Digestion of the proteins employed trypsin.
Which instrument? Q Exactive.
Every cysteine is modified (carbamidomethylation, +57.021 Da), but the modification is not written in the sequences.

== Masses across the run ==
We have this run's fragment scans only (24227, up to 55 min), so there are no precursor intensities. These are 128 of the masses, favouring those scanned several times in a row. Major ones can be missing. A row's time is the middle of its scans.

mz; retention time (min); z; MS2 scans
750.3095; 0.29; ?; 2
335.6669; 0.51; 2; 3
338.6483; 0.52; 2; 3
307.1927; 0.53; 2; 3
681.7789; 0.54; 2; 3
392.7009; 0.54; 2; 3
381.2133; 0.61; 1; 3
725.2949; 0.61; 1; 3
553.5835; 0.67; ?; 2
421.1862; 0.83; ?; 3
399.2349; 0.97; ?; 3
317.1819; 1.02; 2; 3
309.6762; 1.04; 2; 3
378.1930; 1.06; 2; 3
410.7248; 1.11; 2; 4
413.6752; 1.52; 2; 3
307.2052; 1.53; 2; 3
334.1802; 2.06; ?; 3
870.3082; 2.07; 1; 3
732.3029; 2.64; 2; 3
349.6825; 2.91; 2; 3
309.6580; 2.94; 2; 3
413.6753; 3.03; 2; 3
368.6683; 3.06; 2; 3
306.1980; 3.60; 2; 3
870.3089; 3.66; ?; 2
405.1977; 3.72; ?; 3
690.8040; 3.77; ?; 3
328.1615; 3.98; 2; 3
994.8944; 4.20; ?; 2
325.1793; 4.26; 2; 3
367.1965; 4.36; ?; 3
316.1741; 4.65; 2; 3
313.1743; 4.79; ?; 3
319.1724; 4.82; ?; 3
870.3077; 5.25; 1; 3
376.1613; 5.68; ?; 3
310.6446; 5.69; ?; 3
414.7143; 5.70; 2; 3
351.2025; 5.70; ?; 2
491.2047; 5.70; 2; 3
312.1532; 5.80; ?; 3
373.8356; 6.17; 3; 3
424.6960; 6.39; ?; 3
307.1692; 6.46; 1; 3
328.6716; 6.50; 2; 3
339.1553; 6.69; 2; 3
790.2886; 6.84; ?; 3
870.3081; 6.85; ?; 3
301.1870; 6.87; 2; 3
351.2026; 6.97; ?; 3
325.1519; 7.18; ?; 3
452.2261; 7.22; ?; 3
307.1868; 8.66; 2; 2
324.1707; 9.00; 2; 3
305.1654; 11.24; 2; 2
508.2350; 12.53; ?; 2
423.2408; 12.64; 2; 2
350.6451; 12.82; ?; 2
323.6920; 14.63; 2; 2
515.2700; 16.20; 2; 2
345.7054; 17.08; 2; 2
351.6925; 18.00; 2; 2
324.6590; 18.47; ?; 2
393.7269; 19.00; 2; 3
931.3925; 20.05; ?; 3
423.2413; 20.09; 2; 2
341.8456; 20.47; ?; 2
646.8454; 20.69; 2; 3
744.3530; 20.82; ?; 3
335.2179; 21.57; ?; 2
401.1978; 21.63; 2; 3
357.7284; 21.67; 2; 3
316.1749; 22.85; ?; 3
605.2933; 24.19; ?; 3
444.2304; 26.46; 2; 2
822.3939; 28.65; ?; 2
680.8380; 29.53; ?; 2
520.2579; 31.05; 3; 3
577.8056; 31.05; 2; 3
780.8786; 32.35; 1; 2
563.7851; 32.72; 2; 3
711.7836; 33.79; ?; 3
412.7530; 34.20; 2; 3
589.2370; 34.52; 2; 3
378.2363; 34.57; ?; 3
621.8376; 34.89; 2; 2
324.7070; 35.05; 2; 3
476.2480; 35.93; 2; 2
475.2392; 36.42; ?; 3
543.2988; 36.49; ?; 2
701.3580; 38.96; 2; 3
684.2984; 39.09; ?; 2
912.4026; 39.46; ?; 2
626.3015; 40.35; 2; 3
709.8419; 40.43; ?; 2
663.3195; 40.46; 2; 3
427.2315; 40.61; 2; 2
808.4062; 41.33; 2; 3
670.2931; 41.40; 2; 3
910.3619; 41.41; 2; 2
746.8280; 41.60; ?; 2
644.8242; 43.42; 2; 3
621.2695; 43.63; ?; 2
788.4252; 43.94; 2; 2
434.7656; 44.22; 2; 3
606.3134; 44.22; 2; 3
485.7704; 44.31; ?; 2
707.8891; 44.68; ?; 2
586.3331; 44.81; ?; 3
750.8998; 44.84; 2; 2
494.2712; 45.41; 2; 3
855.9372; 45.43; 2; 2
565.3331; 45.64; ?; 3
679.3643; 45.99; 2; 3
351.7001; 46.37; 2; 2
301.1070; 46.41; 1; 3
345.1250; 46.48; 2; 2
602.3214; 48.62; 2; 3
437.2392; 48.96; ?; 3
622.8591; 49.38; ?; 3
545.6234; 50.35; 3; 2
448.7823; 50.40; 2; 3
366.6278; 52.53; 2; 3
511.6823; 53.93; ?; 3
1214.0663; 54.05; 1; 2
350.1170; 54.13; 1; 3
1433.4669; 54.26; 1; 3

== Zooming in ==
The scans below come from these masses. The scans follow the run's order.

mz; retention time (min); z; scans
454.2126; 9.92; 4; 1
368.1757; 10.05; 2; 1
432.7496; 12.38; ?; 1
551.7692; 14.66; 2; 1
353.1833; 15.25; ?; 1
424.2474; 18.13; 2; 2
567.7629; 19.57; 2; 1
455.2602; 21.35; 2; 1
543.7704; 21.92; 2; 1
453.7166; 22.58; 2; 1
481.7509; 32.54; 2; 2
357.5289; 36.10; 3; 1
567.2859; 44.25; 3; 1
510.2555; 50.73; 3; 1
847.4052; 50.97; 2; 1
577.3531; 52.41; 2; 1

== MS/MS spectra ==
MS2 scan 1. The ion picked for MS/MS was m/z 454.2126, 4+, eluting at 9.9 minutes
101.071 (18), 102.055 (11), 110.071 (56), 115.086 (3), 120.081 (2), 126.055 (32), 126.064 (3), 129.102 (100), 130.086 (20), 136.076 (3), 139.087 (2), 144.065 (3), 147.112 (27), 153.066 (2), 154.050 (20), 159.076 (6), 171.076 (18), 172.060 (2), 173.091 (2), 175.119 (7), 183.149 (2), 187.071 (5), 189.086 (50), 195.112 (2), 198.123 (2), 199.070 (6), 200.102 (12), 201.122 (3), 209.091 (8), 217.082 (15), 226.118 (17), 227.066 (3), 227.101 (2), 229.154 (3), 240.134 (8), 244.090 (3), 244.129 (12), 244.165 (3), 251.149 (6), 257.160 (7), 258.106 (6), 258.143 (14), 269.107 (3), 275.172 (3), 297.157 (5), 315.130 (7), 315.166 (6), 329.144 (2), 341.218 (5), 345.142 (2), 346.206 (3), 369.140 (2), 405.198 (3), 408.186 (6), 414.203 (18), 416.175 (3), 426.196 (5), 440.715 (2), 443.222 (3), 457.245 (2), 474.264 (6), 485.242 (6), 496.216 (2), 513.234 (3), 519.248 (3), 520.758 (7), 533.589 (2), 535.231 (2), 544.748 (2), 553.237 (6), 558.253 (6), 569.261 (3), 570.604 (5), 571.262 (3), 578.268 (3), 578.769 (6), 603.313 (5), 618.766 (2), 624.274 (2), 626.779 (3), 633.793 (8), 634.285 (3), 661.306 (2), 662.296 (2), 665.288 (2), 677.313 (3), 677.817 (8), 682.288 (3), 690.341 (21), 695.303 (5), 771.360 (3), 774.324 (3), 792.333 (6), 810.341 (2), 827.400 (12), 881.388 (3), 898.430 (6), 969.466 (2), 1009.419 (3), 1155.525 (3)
Proposed sequence: SEDKAQDAAAHSEQAQK [99%]
Ions assigned: imm(Q) 101.071, imm(E) 102.055, imm(H) 110.071, y1-H2O 129.102, y1-NH3 130.086, y1 147.112, a2 189.086, b2-H2O 199.070, b2 217.082, y2-H2O 257.160, DAA internal 258.106, y2-NH3 258.143, y2 275.172, AQD internal 315.130, DKA internal 315.166, EQA internal 329.144, SEQ internal 345.142, y3 346.206, y7-H2O++ 405.198, y7++ 414.203, SEQA internal 416.175, y8-H2O++ 440.715, DKAQ internal 443.222, y4-NH3 457.245, y4 474.264, y9++ 485.242, b5-H2O 513.234, y10++ 520.758, y11-H2O++ 569.261, y11++ 578.268, y5 603.313, y12-NH3++ 633.793, y13++ 677.817, y6 690.341, b7 774.324, y7 827.400, y8 898.430, y9 969.466, y11 1155.525

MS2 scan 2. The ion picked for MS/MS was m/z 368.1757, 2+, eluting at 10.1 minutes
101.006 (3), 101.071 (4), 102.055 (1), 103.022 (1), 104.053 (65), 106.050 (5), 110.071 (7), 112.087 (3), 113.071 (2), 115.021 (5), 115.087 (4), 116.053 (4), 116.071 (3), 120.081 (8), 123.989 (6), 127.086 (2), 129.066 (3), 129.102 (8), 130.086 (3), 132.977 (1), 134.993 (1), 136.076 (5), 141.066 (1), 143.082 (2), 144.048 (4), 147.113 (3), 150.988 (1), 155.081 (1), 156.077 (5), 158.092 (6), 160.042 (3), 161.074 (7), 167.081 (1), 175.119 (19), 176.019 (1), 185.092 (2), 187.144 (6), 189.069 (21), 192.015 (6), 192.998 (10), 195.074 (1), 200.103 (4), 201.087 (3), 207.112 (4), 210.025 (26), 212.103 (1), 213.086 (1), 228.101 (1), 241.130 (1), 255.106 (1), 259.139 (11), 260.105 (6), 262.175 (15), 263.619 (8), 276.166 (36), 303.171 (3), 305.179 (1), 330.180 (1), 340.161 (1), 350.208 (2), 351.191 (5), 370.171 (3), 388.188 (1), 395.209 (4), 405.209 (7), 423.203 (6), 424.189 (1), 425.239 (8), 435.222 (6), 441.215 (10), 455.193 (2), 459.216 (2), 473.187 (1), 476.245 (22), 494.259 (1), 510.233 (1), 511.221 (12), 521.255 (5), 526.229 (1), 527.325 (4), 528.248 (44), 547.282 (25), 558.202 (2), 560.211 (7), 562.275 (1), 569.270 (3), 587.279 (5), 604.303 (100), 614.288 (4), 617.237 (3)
Proposed sequence: MGAAETR [99%]
Ions assigned: GA-CO internal 101.071, imm(E) 102.055, imm(M) 104.053, imm(R-NH3) 112.087, AA-CO internal 115.087, GA internal 129.066, AA internal 143.082, y1-NH3 158.092, a2 161.074, y1 175.119, b2 189.069, GAA internal 200.103, AE internal 201.087, y2-NH3 259.139, b3 260.105, y2 276.166, y3 405.209, y4-NH3 459.216, y4 476.245, y5 547.282, y6-NH3 587.279, y6 604.303

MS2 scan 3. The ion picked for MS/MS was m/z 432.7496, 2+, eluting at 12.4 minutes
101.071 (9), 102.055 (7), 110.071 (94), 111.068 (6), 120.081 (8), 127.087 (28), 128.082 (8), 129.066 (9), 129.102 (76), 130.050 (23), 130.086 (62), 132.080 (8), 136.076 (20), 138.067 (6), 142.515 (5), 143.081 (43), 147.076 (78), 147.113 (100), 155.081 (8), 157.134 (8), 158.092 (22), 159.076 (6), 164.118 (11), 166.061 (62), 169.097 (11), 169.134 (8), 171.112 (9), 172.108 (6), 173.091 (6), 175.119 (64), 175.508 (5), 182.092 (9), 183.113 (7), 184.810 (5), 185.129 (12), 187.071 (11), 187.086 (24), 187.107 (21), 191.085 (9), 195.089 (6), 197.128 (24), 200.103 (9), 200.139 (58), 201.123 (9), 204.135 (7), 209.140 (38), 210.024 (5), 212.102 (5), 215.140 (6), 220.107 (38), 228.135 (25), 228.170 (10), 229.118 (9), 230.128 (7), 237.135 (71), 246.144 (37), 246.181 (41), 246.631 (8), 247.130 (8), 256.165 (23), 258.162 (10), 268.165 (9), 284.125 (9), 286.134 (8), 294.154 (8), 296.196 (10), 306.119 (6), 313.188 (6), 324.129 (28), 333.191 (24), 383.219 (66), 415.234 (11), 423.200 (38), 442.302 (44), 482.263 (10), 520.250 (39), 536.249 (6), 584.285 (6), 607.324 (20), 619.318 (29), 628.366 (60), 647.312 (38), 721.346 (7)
Proposed sequence: VHGEPVVK [95%]
Ions assigned: imm(E) 102.055, imm(H) 110.071, y1-H2O 129.102, y1-NH3 130.086, y1 147.113, a2 209.140, b4++ 212.102, y2-H2O 228.170, b2 237.135, y2 246.181, GEP internal 284.125, b3 294.154, PVV internal 296.196, HGE-H2O internal 306.119, HGE internal 324.129, y7++ 383.219, b4 423.200, y4 442.302, b5 520.250, b6 619.318, y6 628.366

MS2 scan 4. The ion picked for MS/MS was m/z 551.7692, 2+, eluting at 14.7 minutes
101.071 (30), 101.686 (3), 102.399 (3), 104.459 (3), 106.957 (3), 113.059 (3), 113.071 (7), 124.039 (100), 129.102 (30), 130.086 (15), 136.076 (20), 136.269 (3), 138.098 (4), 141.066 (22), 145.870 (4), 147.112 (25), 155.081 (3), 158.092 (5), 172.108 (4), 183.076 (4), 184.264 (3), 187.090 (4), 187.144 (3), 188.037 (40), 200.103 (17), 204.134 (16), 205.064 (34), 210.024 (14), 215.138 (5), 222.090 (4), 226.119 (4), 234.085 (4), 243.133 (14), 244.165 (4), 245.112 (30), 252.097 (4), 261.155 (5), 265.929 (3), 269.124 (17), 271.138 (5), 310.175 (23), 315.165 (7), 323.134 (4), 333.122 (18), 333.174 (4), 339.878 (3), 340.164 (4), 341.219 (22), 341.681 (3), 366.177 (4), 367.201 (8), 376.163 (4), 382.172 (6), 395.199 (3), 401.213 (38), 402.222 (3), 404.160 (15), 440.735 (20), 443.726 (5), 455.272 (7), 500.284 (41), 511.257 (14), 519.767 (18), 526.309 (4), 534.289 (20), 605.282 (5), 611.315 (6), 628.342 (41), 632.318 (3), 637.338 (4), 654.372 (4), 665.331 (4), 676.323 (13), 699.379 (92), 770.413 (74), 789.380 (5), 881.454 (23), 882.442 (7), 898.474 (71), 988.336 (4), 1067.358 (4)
Proposed sequence: GM[Oxidation]QAAQVRPE [99%]
Ions assigned: imm(Q) 101.071, b2-CH4SO 141.066, QA-CO internal 172.108, QA internal 200.103, b2 205.064, y2 245.112, b3-CH4SO 269.124, QAA internal 271.138, b3 333.122, b4-CH4SO 340.164, y6-NH3++ 341.681, a4 376.163, y3 401.213, b4 404.160, y8-H2O++ 440.735, AQVR internal 455.272, y4 500.284, precursor-CH4SO++ 519.767, y5-NH3 611.315, y5 628.342, y6 699.379, y7 770.413, y8-NH3 881.454, y8 898.474

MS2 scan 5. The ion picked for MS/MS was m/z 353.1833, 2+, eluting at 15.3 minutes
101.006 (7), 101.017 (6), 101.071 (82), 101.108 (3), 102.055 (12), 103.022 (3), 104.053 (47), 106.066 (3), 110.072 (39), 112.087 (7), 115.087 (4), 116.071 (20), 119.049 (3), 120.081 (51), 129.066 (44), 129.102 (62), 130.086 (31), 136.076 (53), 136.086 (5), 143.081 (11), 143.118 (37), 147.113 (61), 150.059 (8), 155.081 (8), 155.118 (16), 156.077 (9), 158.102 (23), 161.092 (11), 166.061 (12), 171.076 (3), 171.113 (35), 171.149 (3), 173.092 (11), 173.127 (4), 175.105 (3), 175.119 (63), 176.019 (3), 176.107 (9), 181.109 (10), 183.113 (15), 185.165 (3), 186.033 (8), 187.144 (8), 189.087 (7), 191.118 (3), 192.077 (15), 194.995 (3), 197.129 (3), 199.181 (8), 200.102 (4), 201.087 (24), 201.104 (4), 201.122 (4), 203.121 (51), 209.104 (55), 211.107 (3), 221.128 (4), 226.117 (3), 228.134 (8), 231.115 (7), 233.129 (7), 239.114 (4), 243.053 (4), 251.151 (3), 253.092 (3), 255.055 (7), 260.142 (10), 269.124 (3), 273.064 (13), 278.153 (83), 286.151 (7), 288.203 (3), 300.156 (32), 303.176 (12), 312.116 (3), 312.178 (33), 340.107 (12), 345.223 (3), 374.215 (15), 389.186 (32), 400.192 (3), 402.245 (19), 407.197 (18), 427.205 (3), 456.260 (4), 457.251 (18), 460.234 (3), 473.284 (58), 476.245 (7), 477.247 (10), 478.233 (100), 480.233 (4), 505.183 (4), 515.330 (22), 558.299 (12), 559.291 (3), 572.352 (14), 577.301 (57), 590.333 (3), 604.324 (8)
Proposed sequence: GAVAEMK [70%]
Ions assigned: a2 101.071, imm(K) 101.108, imm(E) 102.055, imm(M) 104.053, b2 129.066, y1-H2O 129.102, y1-NH3 130.086, y1 147.113, b3 228.134, y2-H2O 260.142, y2 278.153, VAE internal 300.156, y3-H2O 389.186, y3 407.197, y4 478.233, y5-H2O 559.291, y5 577.301

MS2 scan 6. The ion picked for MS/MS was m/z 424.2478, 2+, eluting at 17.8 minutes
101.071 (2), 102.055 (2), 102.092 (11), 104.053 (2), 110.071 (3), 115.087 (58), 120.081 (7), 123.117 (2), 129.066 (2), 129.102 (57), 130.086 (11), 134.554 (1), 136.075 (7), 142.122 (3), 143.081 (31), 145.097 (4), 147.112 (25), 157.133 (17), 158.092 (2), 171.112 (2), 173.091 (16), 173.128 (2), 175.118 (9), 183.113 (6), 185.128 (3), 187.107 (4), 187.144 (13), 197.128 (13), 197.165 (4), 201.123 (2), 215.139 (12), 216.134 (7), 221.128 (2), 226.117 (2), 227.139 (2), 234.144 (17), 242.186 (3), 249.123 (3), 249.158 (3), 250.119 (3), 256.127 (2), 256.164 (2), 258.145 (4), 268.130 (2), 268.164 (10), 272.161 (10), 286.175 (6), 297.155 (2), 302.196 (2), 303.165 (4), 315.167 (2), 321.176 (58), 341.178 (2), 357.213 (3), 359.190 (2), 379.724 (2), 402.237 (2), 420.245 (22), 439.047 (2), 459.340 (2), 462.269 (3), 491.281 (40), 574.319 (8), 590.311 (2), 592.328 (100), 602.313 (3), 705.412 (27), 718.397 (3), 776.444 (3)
Proposed sequence: AAITAVSSK [99%]
Ions assigned: a2 115.087, y1-H2O 129.102, y1-NH3 130.086, b2 143.081, TA-CO internal 145.097, y1 147.112, AI-CO internal 157.133, AV internal 171.112, TA internal 173.091, AI internal 185.128, VS internal 187.107, IT-CO internal 187.144, IT-H2O internal 197.128, IT internal 215.139, y2-H2O 216.134, y2 234.144, b3 256.164, AVS internal 258.145, AIT-H2O internal 268.164, TAV internal 272.161, AIT internal 286.175, y3-H2O 303.165, y3 321.176, b4 357.213, TAVS internal 359.190, y8-H2O++ 379.724, y4-H2O 402.237, y4 420.245, y5 491.281, y6-H2O 574.319, y6 592.328, y7 705.412, y8 776.444

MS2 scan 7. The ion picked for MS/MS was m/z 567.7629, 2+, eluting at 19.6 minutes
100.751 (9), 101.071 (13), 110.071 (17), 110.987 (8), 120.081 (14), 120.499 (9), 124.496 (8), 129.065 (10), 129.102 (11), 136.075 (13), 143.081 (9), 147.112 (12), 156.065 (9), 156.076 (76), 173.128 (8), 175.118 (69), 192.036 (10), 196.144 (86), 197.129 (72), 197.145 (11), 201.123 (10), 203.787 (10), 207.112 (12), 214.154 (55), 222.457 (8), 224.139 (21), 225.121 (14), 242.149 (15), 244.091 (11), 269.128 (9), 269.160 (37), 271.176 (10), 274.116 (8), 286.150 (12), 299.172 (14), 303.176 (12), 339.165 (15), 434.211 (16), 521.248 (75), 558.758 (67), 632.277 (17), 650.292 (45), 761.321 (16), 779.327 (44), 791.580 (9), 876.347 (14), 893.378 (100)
Proposed sequence: QLNEESMQR [99%]
Ions assigned: a1 101.071, y1 175.118, a2 214.154, b2-H2O 224.139, b2-NH3 225.121, b2 242.149, NE internal 244.091, y2-NH3 286.150, y2 303.176, b3-NH3 339.165, y3 434.211, y4 521.248, precursor-H2O++ 558.758, y5-H2O 632.277, y5 650.292, y6-H2O 761.321, y6 779.327, y7-NH3 876.347, y7 893.378

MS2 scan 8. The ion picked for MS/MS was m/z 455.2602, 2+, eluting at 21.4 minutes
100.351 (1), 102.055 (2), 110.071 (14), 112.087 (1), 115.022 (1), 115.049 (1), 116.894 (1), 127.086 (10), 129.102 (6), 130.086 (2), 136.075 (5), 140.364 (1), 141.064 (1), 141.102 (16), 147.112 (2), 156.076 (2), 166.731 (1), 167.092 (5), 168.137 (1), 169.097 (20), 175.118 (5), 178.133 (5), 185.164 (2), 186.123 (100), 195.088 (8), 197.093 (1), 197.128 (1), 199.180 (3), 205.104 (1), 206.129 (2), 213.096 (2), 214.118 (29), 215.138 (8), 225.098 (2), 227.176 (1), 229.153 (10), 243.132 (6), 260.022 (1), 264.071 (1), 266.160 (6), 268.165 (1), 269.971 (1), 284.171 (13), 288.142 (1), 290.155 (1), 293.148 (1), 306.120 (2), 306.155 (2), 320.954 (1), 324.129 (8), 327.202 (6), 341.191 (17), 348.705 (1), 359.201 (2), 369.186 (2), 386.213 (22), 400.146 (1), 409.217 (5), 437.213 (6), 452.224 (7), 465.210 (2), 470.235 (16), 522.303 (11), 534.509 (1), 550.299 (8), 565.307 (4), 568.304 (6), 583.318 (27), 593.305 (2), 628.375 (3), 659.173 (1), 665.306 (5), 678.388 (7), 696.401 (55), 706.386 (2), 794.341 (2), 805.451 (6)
Proposed sequence: NVLLEGHK [99%]
Ions assigned: imm(E) 102.055, imm(H) 110.071, y1-H2O 129.102, y1-NH3 130.086, y1 147.112, GH-CO internal 167.092, a2 186.123, GH internal 195.088, b2-NH3 197.093, LL-CO internal 199.180, b2 214.118, LE-CO internal 215.138, LL internal 227.176, LE internal 243.132, y2-H2O 266.160, y2 284.171, EGH-H2O internal 306.120, EGH internal 324.129, b3 327.202, y3 341.191, y6++ 348.705, LEGH internal 437.213, y4-H2O 452.224, y4 470.235, y5-H2O 565.307, y5 583.318, y6-H2O 678.388, y6 696.401

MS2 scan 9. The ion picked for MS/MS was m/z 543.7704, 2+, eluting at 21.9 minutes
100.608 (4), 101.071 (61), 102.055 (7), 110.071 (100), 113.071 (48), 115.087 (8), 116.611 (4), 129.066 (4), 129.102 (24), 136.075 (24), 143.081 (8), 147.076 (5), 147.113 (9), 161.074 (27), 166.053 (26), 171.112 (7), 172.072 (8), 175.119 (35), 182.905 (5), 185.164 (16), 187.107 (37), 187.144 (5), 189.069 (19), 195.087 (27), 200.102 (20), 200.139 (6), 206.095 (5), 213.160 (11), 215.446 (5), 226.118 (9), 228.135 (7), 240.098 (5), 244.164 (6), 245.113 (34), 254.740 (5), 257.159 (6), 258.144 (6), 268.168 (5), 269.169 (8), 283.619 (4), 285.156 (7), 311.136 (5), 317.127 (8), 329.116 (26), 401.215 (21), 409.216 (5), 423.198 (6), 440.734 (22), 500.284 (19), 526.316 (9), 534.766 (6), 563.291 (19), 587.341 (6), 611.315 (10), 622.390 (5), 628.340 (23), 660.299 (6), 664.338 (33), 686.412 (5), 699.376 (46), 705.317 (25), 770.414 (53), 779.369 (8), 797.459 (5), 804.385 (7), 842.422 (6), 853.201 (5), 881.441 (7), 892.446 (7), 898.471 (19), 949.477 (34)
Against scan 4, this peptide measures about 16.00 Da lighter. Recurring here: scan 4's y2, y3, y4, y5, y6, y7 and y8. Moved by the same mass: that scan's b2 to 189.069, b3 to 317.127.
Proposed sequence: GMQAAQVRPE [99%]
Ions assigned: imm(Q) 101.071, imm(E) 102.055, a2 161.074, b2 189.069, y2 245.113, b3 317.127, y3 401.215, y8-H2O++ 440.734, y4 500.284, precursor-H2O++ 534.766, y5-NH3 611.315, y5 628.340, y6 699.376, y7 770.414, b8 842.422, y8-NH3 881.441, y8 898.471

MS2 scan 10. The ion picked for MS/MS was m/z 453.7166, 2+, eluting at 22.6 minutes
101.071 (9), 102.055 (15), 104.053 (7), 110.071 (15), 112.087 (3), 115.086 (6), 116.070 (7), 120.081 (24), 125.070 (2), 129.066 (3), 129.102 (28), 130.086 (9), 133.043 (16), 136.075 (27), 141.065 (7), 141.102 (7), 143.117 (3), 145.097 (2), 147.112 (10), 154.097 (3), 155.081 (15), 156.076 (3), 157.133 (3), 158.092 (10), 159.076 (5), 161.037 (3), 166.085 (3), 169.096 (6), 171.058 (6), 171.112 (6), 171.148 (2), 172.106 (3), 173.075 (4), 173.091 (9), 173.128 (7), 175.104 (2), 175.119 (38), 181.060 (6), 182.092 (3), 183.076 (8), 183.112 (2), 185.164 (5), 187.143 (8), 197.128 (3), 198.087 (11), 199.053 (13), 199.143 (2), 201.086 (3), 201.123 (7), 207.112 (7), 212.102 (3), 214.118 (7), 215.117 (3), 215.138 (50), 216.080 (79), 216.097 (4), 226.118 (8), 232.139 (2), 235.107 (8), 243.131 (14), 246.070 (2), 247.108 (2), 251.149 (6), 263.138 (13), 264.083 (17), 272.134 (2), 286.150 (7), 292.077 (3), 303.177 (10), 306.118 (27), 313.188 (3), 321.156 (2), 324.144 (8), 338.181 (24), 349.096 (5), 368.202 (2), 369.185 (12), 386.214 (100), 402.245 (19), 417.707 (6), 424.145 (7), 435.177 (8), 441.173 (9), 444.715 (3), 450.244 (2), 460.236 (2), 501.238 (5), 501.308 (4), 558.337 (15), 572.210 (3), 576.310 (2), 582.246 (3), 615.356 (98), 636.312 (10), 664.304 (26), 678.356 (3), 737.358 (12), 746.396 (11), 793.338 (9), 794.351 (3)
Proposed sequence: CMGGVVAGR [99%]
Ions assigned: imm(M) 104.053, imm(R-NH3) 112.087, a1 133.043, y1-NH3 158.092, y1 175.119, GGV internal 214.118, y2 232.139, a2 264.083, y3-NH3 286.150, b2 292.077, y3 303.177, GGVV internal 313.188, b3 349.096, y4 402.245, precursor-H2O++ 444.715, y5 501.308, y6 558.337, y7 615.356, y8 746.396

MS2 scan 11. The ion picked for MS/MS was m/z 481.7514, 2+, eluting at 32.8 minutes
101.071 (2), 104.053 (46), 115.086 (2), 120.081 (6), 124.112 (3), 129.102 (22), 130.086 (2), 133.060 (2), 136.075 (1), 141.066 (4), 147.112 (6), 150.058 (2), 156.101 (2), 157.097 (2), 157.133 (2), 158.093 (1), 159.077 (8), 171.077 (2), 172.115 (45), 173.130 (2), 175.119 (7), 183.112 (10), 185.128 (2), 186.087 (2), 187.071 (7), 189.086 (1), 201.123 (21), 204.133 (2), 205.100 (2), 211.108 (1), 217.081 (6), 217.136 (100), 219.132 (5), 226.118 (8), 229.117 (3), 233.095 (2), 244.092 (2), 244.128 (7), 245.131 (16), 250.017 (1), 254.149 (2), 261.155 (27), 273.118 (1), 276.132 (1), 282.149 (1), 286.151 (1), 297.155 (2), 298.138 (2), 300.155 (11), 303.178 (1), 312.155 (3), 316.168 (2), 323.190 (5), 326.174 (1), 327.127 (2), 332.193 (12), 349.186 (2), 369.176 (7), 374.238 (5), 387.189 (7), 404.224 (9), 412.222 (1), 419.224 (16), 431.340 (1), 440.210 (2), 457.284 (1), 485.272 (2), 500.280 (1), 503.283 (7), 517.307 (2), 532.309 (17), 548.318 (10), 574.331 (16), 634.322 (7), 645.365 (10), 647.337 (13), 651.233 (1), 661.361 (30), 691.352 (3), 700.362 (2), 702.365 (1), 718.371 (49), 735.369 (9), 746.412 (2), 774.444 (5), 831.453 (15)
Proposed sequence: MLADLSANK [99%]
Ions assigned: imm(M) 104.053, y1-H2O 129.102, y1-NH3 130.086, SA-H2O internal 141.066, y1 147.112, LA-CO internal 157.133, AN-CO internal 158.093, SA internal 159.077, LS-H2O internal 183.112, LA internal 185.128, AN internal 186.087, AD internal 187.071, LS internal 201.123, a2 217.136, DL internal 229.117, y2-NH3 244.128, b2 245.131, y2 261.155, SAN internal 273.118, LAD internal 300.155, b3 316.168, y3 332.193, ADLS internal 387.189, y4 419.224, y5 532.309, y6 647.337, y7-H2O 700.362, y7 718.371, y8 831.453

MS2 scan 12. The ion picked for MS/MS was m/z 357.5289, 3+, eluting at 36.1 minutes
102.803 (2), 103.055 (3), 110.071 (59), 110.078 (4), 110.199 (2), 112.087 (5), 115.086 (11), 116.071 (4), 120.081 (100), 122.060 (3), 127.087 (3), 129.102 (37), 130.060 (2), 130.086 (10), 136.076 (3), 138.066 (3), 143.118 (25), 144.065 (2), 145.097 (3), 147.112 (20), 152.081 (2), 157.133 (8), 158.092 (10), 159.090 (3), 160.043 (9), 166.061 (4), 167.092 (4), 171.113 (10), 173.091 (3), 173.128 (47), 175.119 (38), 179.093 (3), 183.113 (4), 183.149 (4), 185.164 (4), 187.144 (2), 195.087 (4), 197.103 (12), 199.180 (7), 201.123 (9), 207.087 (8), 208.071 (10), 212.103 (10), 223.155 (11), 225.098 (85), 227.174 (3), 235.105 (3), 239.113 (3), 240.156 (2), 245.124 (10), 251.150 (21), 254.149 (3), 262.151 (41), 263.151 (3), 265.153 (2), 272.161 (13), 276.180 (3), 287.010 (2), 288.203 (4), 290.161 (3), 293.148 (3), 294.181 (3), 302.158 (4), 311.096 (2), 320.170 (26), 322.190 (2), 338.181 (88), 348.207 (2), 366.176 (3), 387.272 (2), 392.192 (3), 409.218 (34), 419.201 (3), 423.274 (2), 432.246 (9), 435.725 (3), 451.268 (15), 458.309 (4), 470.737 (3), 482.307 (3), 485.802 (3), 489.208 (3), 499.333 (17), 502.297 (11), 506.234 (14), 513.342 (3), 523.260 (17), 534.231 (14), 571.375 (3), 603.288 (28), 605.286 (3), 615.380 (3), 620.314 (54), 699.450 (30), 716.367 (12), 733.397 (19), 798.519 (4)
Proposed sequence: LSHLPNFSR [99%]
Ions assigned: imm(H) 110.071, imm(R-NH3) 112.087, imm(F) 120.081, y1-NH3 158.092, a2 173.128, y1 175.119, b2-H2O 183.113, SH-CO internal 197.103, b2 201.123, SH-H2O internal 207.087, PN internal 212.103, HL-CO internal 223.155, SH internal 225.098, FS internal 235.105, y2-NH3 245.124, HL internal 251.150, y2 262.151, b3-H2O 320.170, b3 338.181, y3-NH3 392.192, y3 409.218, b4 451.268, y8-NH3++ 470.737, y4-NH3 506.234, y4 523.260, y5-NH3 603.288, y5 620.314, y6-NH3 716.367, y6 733.397

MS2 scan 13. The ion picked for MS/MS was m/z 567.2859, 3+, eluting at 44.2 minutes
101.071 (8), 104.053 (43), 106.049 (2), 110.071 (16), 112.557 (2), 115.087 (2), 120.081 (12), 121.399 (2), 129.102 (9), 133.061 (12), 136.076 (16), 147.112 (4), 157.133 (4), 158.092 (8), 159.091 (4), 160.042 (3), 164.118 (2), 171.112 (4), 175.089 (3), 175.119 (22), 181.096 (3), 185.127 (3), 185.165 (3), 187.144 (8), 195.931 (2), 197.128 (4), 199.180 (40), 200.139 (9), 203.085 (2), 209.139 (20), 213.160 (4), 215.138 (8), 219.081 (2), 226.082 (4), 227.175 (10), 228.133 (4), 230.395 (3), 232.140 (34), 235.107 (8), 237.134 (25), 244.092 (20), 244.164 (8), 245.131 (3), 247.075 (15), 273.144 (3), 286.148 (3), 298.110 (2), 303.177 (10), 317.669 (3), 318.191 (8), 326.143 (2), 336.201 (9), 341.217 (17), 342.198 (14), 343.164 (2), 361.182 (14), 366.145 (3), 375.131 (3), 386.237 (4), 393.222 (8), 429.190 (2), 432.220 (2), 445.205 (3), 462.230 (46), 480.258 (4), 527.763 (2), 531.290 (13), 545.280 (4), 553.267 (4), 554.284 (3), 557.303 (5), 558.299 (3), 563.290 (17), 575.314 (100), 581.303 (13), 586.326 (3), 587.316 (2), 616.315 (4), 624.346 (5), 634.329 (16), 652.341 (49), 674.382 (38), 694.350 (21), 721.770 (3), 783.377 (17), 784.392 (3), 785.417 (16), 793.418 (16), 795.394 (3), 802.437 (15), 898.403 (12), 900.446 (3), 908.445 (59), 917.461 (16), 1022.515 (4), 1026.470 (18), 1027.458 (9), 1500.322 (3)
Proposed sequence: HVVGSTAMDQVLTEGR [99%]
Ions assigned: imm(Q) 101.071, imm(M) 104.053, imm(H) 110.071, y1-NH3 158.092, AM-CO internal 175.089, y1 175.119, y3++ 181.096, VL-CO internal 185.165, LT-CO internal 187.144, LT-H2O internal 197.128, QV-CO internal 200.139, AM internal 203.085, a2 209.139, VL internal 213.160, LT internal 215.138, MD-CO internal 219.081, QV internal 228.133, y2 232.140, b2 237.134, DQ internal 244.092, MD internal 247.075, b7-H2O++ 317.669, b3-H2O 318.191, b3 336.201, QVL internal 341.217, y3 361.182, MDQ internal 375.131, b4 393.222, y4-NH3 445.205, y4 462.230, b5 480.258, y5-H2O 557.303, b6-H2O 563.290, y5 575.314, b6 581.303, a7 624.346, b7-H2O 634.329, b7 652.341, y6 674.382, b8 783.377, y7-NH3 785.417, y7 802.437, b9 898.403, y8-NH3 900.446, y8 917.461, b10 1026.470

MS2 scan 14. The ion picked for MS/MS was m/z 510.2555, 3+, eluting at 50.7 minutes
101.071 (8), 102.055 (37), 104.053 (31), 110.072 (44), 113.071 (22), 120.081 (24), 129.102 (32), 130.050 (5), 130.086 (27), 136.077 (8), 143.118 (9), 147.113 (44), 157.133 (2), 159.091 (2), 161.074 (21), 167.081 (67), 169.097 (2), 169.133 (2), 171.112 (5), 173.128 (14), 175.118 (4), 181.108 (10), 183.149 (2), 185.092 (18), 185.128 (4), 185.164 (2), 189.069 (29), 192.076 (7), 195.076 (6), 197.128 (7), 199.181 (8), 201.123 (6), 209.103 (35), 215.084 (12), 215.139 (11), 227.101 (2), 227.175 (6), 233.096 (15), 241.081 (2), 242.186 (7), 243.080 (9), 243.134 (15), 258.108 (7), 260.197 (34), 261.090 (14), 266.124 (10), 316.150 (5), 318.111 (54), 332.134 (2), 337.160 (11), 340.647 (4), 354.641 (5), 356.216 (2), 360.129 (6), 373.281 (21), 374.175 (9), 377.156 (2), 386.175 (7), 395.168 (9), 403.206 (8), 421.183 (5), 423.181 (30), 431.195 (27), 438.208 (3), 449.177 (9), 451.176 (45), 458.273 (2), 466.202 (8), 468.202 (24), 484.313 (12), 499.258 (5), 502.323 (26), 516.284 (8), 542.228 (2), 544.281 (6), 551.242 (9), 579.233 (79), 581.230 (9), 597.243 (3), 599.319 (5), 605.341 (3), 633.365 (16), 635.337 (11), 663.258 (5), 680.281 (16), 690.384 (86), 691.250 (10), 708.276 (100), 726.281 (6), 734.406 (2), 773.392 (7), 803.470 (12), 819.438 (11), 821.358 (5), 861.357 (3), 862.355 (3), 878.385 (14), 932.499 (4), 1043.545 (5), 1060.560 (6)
Proposed sequence: EMAHQELGMELLK [99%]
Ions assigned: imm(Q) 101.071, a1 102.055, imm(M) 104.053, imm(H) 110.072, y1-H2O 129.102, y1-NH3 130.086, LG-CO internal 143.118, y1 147.113, GM-CO internal 161.074, LG internal 171.112, AH-CO internal 181.108, GM internal 189.069, LL-CO internal 199.181, AH internal 209.103, EL-CO internal 215.139, LL internal 227.175, a2 233.096, y2-H2O 242.186, b2-H2O 243.080, EL internal 243.134, QE internal 258.108, y2 260.197, b2 261.090, HQ internal 266.124, GME internal 318.111, AHQ internal 337.160, b6-H2O++ 354.641, ELL internal 356.216, y3 373.281, MEL internal 374.175, HQE-H2O internal 377.156, HQE internal 395.168, ELGM internal 431.195, b4-H2O 451.176, AHQE internal 466.202, MAHQ internal 468.202, y4-H2O 484.313, y4 502.323, b5-H2O 579.233, b5 597.243, y10++ 599.319, y5 633.365, y6 690.384, b6-H2O 708.276, b6 726.281, y7 803.470, b7-H2O 821.358, b8-H2O 878.385, y9-NH3 1043.545, y9 1060.560

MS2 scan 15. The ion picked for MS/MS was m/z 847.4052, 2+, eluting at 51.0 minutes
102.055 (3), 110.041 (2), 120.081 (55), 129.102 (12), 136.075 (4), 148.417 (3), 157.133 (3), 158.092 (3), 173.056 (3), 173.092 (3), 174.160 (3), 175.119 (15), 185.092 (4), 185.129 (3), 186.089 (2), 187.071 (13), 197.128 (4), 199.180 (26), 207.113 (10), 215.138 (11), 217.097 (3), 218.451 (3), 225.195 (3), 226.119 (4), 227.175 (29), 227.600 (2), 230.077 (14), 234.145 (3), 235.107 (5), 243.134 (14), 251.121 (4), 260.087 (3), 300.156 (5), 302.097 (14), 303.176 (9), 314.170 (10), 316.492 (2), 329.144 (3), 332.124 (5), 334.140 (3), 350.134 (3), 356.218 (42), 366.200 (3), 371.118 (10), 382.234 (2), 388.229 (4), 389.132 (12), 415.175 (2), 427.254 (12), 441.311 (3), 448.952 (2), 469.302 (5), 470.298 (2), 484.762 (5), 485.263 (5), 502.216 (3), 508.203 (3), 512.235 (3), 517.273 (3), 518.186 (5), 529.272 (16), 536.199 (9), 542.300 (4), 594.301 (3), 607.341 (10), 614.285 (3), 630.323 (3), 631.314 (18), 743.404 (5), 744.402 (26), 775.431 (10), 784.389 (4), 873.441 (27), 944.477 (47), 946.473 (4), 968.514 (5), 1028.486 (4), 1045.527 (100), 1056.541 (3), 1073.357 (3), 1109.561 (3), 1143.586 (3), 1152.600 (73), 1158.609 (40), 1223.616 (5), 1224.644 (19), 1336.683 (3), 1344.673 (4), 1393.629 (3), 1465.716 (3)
Proposed sequence: FSDGEITAEINENVR [99%]
Ions assigned: imm(E) 102.055, imm(F) 120.081, y1-NH3 158.092, DG internal 173.056, TA internal 173.092, y1 175.119, GE internal 187.071, IT-H2O internal 197.128, a2 207.113, IT internal 215.138, b2-H2O 217.097, b2 235.107, EI internal 243.134, SDG internal 260.087, GEI internal 300.156, DGE internal 302.097, AEI internal 314.170, b3-H2O 332.124, b3 350.134, y3 388.229, SDGE internal 389.132, a5 508.203, y4 517.273, b5-H2O 518.186, b5 536.199, y5-NH3 614.285, y5 631.314, y6 744.402, y7 873.441, y8 944.477, y9 1045.527, y10 1158.609, y12 1344.673

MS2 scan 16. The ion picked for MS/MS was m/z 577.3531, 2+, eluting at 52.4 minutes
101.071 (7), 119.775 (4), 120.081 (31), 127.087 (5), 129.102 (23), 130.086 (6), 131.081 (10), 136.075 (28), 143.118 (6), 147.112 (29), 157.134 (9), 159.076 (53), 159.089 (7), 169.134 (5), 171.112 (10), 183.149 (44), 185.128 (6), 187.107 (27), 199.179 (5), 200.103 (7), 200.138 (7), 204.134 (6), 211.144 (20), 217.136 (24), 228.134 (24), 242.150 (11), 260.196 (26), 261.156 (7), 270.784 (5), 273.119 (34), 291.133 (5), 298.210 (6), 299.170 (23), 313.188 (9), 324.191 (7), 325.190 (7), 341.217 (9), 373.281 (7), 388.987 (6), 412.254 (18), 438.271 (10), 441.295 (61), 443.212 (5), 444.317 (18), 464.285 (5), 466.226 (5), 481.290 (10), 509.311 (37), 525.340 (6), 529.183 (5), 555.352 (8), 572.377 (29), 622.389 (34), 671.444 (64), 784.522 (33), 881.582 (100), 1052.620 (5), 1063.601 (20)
Proposed sequence: TGNPLVQAILK [90%]
Ions assigned: imm(Q) 101.071, y1-H2O 129.102, y1-NH3 130.086, a2 131.081, y1 147.112, AI-CO internal 157.134, b2 159.076, PL-CO internal 183.149, AI internal 185.128, QA internal 200.103, VQ-CO internal 200.138, PL internal 211.144, VQ internal 228.134, y2 260.196, b3 273.119, AIL internal 298.210, VQA internal 299.170, QAI internal 313.188, LVQ internal 341.217, y3 373.281, LVQA internal 412.254, PLVQ internal 438.271, y8++ 441.295, y4 444.317, b5-NH3 466.226, PLVQA internal 509.311, y5-NH3 555.352, y5 572.377, PLVQAI internal 622.389, y6 671.444, y7 784.522, y8 881.582

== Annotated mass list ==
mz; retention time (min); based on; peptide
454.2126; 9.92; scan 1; SEDKAQDAAAHSEQAQK
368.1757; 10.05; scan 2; MGAAETR
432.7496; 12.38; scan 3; VHGEPVVK
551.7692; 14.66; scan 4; GM[Oxidation]QAAQVRPE
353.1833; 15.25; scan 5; GAVAEMK (uncertain)
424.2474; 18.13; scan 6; AAITAVSSK
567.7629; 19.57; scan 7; QLNEESMQR
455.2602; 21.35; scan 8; NVLLEGHK
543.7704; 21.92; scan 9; GMQAAQVRPE
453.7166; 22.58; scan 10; CMGGVVAGR
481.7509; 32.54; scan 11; MLADLSANK
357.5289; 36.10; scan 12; LSHLPNFSR
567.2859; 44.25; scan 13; HVVGSTAMDQVLTEGR
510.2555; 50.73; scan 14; EMAHQELGMELLK
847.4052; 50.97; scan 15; FSDGEITAEINENVR
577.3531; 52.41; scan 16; TGNPLVQAILK